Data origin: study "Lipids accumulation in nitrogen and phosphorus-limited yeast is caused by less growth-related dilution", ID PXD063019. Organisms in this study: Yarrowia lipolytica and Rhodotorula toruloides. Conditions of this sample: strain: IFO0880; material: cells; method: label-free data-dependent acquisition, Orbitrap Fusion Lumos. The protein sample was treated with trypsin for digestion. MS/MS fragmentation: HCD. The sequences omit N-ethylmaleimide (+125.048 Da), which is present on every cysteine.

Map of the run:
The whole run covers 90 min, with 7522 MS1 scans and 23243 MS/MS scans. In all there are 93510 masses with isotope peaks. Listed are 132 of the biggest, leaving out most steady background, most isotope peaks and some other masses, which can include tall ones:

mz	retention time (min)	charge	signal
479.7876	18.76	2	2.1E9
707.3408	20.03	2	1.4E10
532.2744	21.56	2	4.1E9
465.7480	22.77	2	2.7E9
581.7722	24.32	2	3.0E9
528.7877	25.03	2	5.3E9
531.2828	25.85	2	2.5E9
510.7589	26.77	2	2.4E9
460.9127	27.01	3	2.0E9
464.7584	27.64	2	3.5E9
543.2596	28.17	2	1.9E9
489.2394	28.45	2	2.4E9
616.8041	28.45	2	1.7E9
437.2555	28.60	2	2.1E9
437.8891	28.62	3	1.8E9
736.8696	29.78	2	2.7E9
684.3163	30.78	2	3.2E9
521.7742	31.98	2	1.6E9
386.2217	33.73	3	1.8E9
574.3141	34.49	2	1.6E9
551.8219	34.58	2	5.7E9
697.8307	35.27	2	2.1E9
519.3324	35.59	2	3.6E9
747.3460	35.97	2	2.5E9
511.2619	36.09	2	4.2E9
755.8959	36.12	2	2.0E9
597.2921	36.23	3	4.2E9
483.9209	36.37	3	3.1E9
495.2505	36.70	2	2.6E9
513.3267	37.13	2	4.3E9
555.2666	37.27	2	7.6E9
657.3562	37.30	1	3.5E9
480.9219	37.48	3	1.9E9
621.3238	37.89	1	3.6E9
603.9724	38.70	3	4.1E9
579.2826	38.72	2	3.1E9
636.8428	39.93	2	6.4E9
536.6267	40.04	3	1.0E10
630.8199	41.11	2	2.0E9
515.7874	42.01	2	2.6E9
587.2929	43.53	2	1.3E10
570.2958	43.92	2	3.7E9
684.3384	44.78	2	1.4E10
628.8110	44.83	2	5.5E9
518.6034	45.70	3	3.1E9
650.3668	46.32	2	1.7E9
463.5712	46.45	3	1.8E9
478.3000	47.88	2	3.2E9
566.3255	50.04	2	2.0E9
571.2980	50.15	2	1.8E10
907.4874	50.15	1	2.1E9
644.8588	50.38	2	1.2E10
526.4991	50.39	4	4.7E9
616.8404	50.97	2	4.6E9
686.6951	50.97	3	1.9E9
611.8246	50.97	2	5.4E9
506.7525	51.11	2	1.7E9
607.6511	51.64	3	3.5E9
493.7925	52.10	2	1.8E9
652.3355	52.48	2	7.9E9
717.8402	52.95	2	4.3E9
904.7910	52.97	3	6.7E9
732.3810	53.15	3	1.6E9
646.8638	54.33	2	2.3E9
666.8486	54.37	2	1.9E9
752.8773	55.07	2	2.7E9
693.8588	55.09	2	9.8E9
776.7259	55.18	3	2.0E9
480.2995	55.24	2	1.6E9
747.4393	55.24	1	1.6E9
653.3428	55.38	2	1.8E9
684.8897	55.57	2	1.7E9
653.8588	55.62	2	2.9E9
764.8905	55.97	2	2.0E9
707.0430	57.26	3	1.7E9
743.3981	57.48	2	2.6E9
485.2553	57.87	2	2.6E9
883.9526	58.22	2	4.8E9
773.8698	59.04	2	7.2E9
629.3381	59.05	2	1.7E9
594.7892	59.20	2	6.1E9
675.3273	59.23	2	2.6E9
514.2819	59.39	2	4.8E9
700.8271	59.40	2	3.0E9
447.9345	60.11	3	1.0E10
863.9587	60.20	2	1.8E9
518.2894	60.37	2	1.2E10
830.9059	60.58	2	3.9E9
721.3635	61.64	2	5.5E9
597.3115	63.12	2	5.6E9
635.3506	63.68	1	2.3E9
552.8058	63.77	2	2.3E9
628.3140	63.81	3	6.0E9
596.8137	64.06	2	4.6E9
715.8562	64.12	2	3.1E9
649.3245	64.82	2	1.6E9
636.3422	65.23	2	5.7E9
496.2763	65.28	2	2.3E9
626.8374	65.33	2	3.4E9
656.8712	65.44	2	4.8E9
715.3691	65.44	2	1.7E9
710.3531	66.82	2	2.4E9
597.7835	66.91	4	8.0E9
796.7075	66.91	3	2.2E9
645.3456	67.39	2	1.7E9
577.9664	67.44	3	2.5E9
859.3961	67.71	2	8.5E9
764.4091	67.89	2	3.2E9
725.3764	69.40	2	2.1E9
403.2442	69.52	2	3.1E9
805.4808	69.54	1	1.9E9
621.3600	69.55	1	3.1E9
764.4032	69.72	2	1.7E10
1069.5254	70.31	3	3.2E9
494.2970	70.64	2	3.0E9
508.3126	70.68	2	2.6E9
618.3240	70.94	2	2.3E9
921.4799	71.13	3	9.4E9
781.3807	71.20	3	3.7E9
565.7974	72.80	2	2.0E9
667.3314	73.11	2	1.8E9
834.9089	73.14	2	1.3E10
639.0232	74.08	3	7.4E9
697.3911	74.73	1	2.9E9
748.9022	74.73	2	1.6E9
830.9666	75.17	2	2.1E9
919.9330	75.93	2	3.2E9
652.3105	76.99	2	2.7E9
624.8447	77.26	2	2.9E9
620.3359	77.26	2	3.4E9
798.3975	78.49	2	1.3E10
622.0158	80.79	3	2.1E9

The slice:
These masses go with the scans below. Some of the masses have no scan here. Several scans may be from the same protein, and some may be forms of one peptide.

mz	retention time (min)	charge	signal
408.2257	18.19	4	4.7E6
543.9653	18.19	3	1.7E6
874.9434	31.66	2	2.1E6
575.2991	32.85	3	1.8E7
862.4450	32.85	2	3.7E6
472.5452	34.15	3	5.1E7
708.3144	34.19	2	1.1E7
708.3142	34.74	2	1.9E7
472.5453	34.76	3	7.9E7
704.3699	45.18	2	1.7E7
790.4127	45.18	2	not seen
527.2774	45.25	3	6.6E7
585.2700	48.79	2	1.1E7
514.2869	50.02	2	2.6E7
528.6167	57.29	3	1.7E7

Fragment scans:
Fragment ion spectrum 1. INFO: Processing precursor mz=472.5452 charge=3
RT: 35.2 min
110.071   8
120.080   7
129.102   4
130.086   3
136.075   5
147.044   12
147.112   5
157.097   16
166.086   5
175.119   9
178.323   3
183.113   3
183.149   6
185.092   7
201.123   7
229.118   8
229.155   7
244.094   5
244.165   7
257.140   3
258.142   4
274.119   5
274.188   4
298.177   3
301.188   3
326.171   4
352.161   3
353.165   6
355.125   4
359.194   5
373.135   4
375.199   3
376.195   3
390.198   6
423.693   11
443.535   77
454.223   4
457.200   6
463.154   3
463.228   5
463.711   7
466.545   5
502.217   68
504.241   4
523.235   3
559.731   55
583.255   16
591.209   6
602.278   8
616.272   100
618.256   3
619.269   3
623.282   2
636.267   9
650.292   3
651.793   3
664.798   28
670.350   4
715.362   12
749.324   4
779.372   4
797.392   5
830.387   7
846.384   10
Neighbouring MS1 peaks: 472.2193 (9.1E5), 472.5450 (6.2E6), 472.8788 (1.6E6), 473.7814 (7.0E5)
Peptide: SPLDCRDEAER (99%)
From: BY PROTMAP: gi|472588509|gb|EMS25981.1| DUF1690 domain protein [Rhodosporidium toruloides NP11] gi|647396301|emb|CDR38346.1| RHTO0S03e08504g1_1 [Rhodosporidium toruloides] (FGENESH: predicted gene_1.517, A0A0K3CBY5)
Ion assignments: a2+ (157.097), y1+ (175.119), b2+ (185.092), internal LD-CO (201.123), internal LD (229.118), b3+ (298.177), internal PLD (326.171), y3+ (375.199), y10+++ (443.535), parent-H2O+++ (466.545), y7++ (502.217), y4+ (504.241), y8++ (559.731), y9++ (616.272), y5+ (619.269), y10++ (664.798)

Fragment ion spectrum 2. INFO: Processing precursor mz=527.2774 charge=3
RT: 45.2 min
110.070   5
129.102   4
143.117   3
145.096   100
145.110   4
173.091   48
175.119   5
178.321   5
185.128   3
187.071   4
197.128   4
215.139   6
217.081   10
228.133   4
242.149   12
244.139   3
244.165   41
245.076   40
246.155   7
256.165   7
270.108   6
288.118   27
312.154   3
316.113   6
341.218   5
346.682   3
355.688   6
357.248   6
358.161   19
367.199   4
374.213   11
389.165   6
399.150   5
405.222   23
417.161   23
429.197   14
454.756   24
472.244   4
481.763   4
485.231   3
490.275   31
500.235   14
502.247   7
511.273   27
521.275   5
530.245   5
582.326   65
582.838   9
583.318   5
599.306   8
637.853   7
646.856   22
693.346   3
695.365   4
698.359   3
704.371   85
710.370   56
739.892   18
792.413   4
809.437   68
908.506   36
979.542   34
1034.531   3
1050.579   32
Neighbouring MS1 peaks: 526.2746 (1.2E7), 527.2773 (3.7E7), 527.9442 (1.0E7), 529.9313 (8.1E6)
Peptide: TADEIAAVVQAHQAR (99%)
From: Uncharacterized protein (FGENESH: predicted gene_6.268, A0A0K3CG40)
Ion assignments: immonium H (110.070), a2+ (145.096), b2+ (173.091), y1+ (175.119), internal IA (185.128), internal AD (187.071), internal DE-CO (217.081), internal VQ (228.133), internal AAV (242.149), internal DE (245.076), y2+ (246.155), internal IAA (256.165), b3-H2O+ (270.108), b3+ (288.118), internal ADE (316.113), internal AAVV (341.218), y6++ (355.688), internal DEI (358.161), y3+ (374.213), a4+ (389.165), b4-H2O+ (399.150), y7++ (405.222), b4+ (417.161), internal ADEI (429.197), y8++ (454.756), y9-NH3++ (481.763), y9++ (490.275), a5+ (502.247), y4+ (511.273), parent-H2O+++ (521.275), b5+ (530.245), y12-H2O++ (637.853), y12++ (646.856), y6-NH3+ (693.346), y13-H2O++ (695.365), y13++ (704.371), y6+ (710.370), y14++ (739.892), y7-NH3+ (792.413), y7+ (809.437), y8+ (908.506), y9+ (979.542), y10+ (1050.579)

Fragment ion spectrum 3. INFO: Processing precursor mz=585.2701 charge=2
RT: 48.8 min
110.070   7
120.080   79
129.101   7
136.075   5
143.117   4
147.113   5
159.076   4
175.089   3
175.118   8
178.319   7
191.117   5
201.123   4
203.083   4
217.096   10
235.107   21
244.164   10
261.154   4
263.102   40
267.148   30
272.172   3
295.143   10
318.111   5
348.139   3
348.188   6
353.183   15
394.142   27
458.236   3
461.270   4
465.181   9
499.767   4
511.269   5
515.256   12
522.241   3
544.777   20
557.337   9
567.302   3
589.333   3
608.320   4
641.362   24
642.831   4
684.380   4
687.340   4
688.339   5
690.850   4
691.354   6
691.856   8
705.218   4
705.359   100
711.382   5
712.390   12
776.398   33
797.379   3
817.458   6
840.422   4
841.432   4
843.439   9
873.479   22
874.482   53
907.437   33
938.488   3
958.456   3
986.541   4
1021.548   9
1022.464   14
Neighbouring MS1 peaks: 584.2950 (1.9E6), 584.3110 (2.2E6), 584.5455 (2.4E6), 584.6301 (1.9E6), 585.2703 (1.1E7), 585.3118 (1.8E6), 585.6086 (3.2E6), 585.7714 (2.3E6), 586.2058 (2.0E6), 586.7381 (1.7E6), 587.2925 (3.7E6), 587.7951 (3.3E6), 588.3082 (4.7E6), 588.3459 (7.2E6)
Peptide: FDMAPM(+15.99)LSNK (99%)
From: Glycylpeptide N-tetradecanoyltransferase (AAT19DRAFT_15158, A0A2T0A6E8)
Ion assignments: immonium F (120.080), y1-H2O+ (129.101), y1+ (147.113), internal MA-CO (175.089), internal LS (201.123), internal MA (203.083), a2+ (235.107), y2+ (261.154), b2+ (263.102), internal DMA (318.111), y3+ (348.188), y6++ (353.183), b3+ (394.142), y4+ (461.270), b4+ (465.181), y6-CH4SO+ (641.362), y6-H2O+ (687.340), y6-NH3+ (688.339), y6+ (705.359), y7+ (776.398), y8-CH4SO+ (843.439), y8+ (907.437), y9+ (1022.464)

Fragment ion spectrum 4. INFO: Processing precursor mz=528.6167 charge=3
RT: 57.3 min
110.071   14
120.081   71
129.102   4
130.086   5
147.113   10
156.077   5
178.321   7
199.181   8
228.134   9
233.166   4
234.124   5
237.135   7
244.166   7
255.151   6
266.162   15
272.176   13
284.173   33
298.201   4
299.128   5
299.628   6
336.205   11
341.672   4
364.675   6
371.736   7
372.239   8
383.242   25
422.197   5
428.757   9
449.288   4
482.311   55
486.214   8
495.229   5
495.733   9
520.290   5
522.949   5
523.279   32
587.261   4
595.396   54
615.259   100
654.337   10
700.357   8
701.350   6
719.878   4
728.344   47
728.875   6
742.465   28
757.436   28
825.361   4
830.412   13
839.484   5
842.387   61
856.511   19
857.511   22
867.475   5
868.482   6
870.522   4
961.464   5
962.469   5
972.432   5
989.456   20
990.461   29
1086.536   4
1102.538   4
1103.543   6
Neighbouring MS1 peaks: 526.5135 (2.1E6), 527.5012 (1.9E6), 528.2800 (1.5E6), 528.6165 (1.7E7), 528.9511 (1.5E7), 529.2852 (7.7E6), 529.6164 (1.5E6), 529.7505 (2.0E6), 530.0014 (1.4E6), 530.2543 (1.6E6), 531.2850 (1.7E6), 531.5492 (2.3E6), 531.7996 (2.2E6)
Peptide: RCTEINFLVVHK (99%)
From: Glycylpeptide N-tetradecanoyltransferase (AAT19DRAFT_15158, A0A2T0A6E8)
Ion assignments: immonium H (110.071), immonium F (120.081), y1-H2O+ (129.102), y1-NH3+ (130.086), y1+ (147.113), internal IN (228.134), internal VH (237.135), y2-H2O+ (266.162), y2+ (284.173), y5++ (298.201), b4-H2O++ (299.128), internal VVH (336.205), b5++ (364.675), y6++ (371.736), y3+ (383.242), y7++ (428.757), internal LVVH (449.288), y4+ (482.311), b3+ (486.214), b7++ (495.229), parent-NH3+++ (522.949), a4+ (587.261), y5+ (595.396), b4+ (615.259), b5+ (728.344), y6+ (742.465), b6-NH3+ (825.361), y7-NH3+ (839.484), b6+ (842.387), y7+ (856.511), a7+ (961.464), a7+ M+1 (962.469), b7-NH3+ (972.432), b7+ (989.456), b8+ (1102.538)

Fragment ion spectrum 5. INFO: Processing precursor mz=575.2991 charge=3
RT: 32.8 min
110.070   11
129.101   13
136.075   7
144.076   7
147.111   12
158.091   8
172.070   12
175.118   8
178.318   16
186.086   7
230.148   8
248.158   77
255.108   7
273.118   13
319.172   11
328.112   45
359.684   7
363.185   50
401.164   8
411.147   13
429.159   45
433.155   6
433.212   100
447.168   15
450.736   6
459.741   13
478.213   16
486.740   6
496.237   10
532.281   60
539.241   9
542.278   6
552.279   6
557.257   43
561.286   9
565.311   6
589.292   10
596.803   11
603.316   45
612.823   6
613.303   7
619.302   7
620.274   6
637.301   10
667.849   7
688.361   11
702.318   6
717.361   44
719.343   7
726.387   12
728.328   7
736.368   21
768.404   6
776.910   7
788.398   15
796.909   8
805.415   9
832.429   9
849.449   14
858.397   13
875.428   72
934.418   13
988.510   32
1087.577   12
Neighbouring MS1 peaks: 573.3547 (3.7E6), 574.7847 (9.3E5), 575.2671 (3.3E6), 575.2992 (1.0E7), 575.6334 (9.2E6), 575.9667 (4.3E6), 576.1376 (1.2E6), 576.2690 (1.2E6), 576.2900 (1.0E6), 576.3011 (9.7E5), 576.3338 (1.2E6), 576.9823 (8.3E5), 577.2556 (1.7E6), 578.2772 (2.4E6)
Peptide: NGTVQHVISANAVNGSR (99%)
From: non-specific serine/threonine protein kinase (FGENESH: predicted gene_3.7, A0A0K3CAX0)
Ion assignments: immonium H (110.070), a2+ (144.076), y1-NH3+ (158.091), b2+ (172.070), y1+ (175.118), internal AN (186.086), b3-H2O+ (255.108), b3+ (273.118), y3+ (319.172), b7-H2O++ (359.684), y4+ (433.212), b9-H2O++ (459.741), y5+ (532.281), b11-H2O++ (552.279), b11++ (561.286), b12++ (596.803), y6+ (603.316), y12++ (612.823), b6-NH3+ (620.274), b6+ (637.301), y13-H2O++ (667.849), y7+ (717.361), b7-NH3+ (719.343), y14++ (726.387), b7+ (736.368), y15++ (776.910), y8+ (788.398), y16-NH3++ (796.909), y16++ (805.415), b8-NH3+ (832.429), b8+ (849.449), y9-NH3+ (858.397), y9+ (875.428), y10+ (988.510), y11+ (1087.577)

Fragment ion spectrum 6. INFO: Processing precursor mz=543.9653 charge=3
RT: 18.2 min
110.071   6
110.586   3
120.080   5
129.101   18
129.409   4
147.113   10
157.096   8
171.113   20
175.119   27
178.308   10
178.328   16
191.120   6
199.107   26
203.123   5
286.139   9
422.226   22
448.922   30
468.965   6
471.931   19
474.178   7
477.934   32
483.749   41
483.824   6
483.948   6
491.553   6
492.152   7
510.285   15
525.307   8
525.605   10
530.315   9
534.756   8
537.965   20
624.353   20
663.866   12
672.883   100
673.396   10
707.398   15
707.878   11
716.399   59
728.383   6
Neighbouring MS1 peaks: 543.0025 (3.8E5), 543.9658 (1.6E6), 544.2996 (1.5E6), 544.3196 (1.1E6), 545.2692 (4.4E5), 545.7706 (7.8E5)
Peptide: TPSPSTPSRPPPPRR (85%)
From: Myosin-binding domain-containing protein (FGENESH: predicted gene_2.281, A0A0K3CDJ2)
Ion assignments: a2+ (171.113), y1+ (175.119), b2+ (199.107), b3+ (286.139), y12+++ (448.922), y13+++ (477.934), y14+++ (510.285), y9++ (530.315), parent-H2O+++ (537.965), y11++ (624.353), y12-H2O++ (663.866), y12++ (672.883), y13-H2O++ (707.398), y13-NH3++ (707.878), y13++ (716.399), b14++ (728.383)

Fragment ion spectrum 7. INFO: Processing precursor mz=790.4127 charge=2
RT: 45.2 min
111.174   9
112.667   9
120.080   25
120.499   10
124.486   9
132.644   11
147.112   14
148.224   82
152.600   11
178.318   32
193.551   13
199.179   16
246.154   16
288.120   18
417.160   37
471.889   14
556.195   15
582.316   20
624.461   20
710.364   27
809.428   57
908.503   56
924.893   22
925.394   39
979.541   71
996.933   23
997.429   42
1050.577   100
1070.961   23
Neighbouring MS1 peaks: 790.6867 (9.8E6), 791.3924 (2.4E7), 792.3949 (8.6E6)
The same neutral mass as scan 2, in a different charge state and at about the same time. Shared peaks include that scan's b3+, b4+, y2+, y6+, y7+, y8+, y9+ and y10+.
Peptide: TADEIAAVVQAHQAR (99%)
From: Uncharacterized protein (FGENESH: predicted gene_6.268, A0A0K3CG40)
Ion assignments: y2+ (246.154), b3+ (288.120), b4+ (417.160), y5+ (582.316), y6+ (710.364), y7+ (809.428), y8+ (908.503), y9+ (979.541), y10+ (1050.577)

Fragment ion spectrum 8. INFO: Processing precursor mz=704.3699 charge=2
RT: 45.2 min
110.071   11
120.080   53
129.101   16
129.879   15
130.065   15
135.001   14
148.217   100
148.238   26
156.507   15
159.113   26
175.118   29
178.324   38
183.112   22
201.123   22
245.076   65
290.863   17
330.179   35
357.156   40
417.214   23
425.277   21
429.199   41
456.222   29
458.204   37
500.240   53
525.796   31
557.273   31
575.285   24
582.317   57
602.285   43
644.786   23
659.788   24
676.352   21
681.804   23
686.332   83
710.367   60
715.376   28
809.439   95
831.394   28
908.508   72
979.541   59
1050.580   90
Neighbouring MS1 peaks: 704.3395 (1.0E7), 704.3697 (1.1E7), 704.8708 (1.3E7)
Compared with scan 2, the neutral mass is about 172.09 Da lighter. Recurring here: scan 2's y1+, y6+, y7+, y8+, y9+ and y10+. Shifted by that mass: that scan's b4+ to 245.076 (b2+ here).
Peptide: DEIAAVVQAHQAR (99%)
From: Uncharacterized protein (FGENESH: predicted gene_6.268, A0A0K3CG40)
Ion assignments: immonium H (110.071), y1+ (175.118), b2+ (245.076), b4+ (429.199), b5+ (500.240), y10++ (525.796), y5+ (582.317), y6+ (710.367), y7+ (809.439), y8+ (908.508), y9+ (979.541), y10+ (1050.580)

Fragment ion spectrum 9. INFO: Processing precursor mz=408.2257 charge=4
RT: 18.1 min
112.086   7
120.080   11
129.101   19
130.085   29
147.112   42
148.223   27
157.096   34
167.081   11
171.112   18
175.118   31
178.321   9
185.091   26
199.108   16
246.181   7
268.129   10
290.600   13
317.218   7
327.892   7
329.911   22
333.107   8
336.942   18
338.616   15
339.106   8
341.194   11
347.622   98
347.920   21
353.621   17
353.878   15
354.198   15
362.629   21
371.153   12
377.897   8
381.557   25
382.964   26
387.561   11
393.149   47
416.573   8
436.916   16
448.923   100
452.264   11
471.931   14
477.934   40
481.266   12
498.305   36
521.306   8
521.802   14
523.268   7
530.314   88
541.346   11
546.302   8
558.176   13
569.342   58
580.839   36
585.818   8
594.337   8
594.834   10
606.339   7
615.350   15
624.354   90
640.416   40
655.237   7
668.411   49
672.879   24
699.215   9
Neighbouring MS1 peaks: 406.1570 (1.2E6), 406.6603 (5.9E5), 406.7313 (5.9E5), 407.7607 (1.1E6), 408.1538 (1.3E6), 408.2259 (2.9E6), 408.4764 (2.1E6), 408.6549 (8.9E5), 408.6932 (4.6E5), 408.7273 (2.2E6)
Same neutral mass as scan 6, in a different charge state and at about the same time. Shared peaks include scan 6's b2+, y1+, y9++, y11++, y12++, y12+++ and y13+++.
Peptide: TPSPSTPSRPPPPRR (90%)
From: Myosin-binding domain-containing protein (FGENESH: predicted gene_2.281, A0A0K3CDJ2)
Ion assignments: immonium R-NH3 (112.086), a2+ (171.112), y1+ (175.118), b2+ (199.108), b3-H2O+ (268.129), y12++++ (336.942), internal PSR (341.194), y9+++ (353.878), y14++++ (382.964), y10+++ (387.561), y11+++ (416.573), y12+++ (448.923), y13+++ (477.934), y9-H2O++ (521.306), y9-NH3++ (521.802), y9++ (530.314), y10++ (580.839), y11-H2O++ (615.350), y11++ (624.354), y12++ (672.879)

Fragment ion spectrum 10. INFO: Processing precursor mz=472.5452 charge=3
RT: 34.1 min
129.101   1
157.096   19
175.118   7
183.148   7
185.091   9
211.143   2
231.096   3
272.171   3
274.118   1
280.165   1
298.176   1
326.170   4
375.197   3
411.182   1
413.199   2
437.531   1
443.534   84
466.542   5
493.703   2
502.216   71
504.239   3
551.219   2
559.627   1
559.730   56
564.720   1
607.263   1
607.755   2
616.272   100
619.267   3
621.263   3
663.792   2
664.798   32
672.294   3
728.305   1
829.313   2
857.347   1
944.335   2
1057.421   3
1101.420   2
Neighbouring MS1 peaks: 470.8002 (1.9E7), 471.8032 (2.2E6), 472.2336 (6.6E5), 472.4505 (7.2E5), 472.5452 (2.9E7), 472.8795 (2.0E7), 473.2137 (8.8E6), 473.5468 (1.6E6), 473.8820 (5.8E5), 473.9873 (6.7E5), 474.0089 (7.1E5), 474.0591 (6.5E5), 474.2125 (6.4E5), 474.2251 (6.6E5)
The same precursor as scan 1. The peaks in common include scan 1's y3+, y4+, y5+, y7++, y8++, y9++, y10++ and y10+++.
Peptide: SPLDCRDEAER (99%)
From: BY PROTMAP: gi|472588509|gb|EMS25981.1| DUF1690 domain protein [Rhodosporidium toruloides NP11] gi|647396301|emb|CDR38346.1| RHTO0S03e08504g1_1 [Rhodosporidium toruloides] (FGENESH: predicted gene_1.517, A0A0K3CBY5)
Ion assignments: a2+ (157.096), y1+ (175.118), internal PL-CO (183.148), b2+ (185.091), internal PL (211.143), b3-H2O+ (280.165), b3+ (298.176), internal PLD (326.170), y3+ (375.197), y9+++ (411.182), b4+ (413.199), y10+++ (443.534), parent-H2O+++ (466.542), y7-NH3++ (493.703), y7++ (502.216), y4+ (504.239), y8-NH3++ (551.219), y8++ (559.730), y9-H2O++ (607.263), y9-NH3++ (607.755), y9++ (616.272), y5+ (619.267), b10++ (621.263), y10++ (664.798), y8-NH3+ (1101.420)

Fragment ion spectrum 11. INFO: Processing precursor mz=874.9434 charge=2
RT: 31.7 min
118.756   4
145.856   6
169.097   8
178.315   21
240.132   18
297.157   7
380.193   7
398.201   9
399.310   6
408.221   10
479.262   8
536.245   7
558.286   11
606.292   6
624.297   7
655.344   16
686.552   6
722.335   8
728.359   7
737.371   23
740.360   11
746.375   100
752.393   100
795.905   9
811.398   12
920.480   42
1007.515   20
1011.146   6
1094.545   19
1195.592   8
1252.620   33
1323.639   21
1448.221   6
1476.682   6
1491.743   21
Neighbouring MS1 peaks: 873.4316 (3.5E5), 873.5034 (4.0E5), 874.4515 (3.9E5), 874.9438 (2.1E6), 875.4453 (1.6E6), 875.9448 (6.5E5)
Peptide: ASVPAAGTSSPAPPPAQDK (99%)
From: Glycylpeptide N-tetradecanoyltransferase (AAT19DRAFT_15158, A0A2T0A6E8)
Ion assignments: internal PA (169.097), b3-H2O+ (240.132), internal PAQ (297.157), internal PAAGT (398.201), b5-H2O+ (408.221), b6-H2O+ (479.262), y5+ (558.286), internal PPPAQD (606.292), b8+ (655.344), y16-H2O++ (737.371), y16++ (746.375), y7+ (752.393), y17++ (795.905), b10-H2O+ (811.398), y9+ (920.480), y10+ (1007.515), b13+ (1094.545), y12+ (1195.592), y13+ (1252.620), y14+ (1323.639), y16+ (1491.743)

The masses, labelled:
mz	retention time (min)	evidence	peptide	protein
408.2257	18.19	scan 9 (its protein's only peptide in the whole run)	TPSPSTPSRPPPPRR	Myosin-binding domain-containing protein (A0A0K3CDJ2) (rests on one peptide)
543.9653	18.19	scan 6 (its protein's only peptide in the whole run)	TPSPSTPSRPPPPRR	Myosin-binding domain-containing protein (A0A0K3CDJ2) (rests on one peptide)
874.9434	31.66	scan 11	ASVPAAGTSSPAPPPAQDK	Glycylpeptide N-tetradecanoyltransferase (A0A2T0A6E8)
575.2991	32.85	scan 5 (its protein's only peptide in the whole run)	NGTVQHVISANAVNGSR	non-specific serine/threonine protein kinase (A0A0K3CAX0) (rests on one peptide)
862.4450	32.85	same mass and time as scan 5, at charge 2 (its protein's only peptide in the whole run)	NGTVQHVISANAVNGSR	non-specific serine/threonine protein kinase (A0A0K3CAX0) (rests on one peptide)
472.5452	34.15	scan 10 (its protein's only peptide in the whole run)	SPLDCRDEAER	BY PROTMAP: gi|472588509|gb|EMS25981.1| DUF1690 domain protein [Rhodosporidium toruloides NP11] gi|647396301|emb|CDR38346.1| RHTO0S03e08504g1_1 [Rhodosporidium toruloides] (A0A0K3CBY5) (rests on one peptide)
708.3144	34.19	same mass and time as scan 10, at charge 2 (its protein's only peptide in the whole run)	SPLDCRDEAER	BY PROTMAP: gi|472588509|gb|EMS25981.1| DUF1690 domain protein [Rhodosporidium toruloides NP11] gi|647396301|emb|CDR38346.1| RHTO0S03e08504g1_1 [Rhodosporidium toruloides] (A0A0K3CBY5) (rests on one peptide)
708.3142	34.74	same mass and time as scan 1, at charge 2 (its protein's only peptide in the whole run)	SPLDCRDEAER	BY PROTMAP: gi|472588509|gb|EMS25981.1| DUF1690 domain protein [Rhodosporidium toruloides NP11] gi|647396301|emb|CDR38346.1| RHTO0S03e08504g1_1 [Rhodosporidium toruloides] (A0A0K3CBY5) (rests on one peptide)
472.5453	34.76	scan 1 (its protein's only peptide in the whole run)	SPLDCRDEAER	BY PROTMAP: gi|472588509|gb|EMS25981.1| DUF1690 domain protein [Rhodosporidium toruloides NP11] gi|647396301|emb|CDR38346.1| RHTO0S03e08504g1_1 [Rhodosporidium toruloides] (A0A0K3CBY5) (rests on one peptide)
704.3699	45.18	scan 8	DEIAAVVQAHQAR	Uncharacterized protein (A0A0K3CG40)
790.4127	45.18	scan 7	TADEIAAVVQAHQAR	Uncharacterized protein (A0A0K3CG40)
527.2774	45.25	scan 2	TADEIAAVVQAHQAR	Uncharacterized protein (A0A0K3CG40)
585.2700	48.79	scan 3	FDMAPM(+15.99)LSNK	Glycylpeptide N-tetradecanoyltransferase (A0A2T0A6E8)
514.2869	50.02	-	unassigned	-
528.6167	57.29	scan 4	RCTEINFLVVHK	Glycylpeptide N-tetradecanoyltransferase (A0A2T0A6E8)

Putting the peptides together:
- Scans 2, 7 and 8: 2 peptides of Uncharacterized protein (FGENESH: predicted gene_6.268, A0A0K3CG40). These scans cover residues 162-176 of its 419 residues.
- Scans 3, 4 and 11: 3 peptides of Glycylpeptide N-tetradecanoyltransferase (AAT19DRAFT_15158, A0A2T0A6E8). These scans cover residues 110-128, 322-333 and 441-450 of its 641 residues.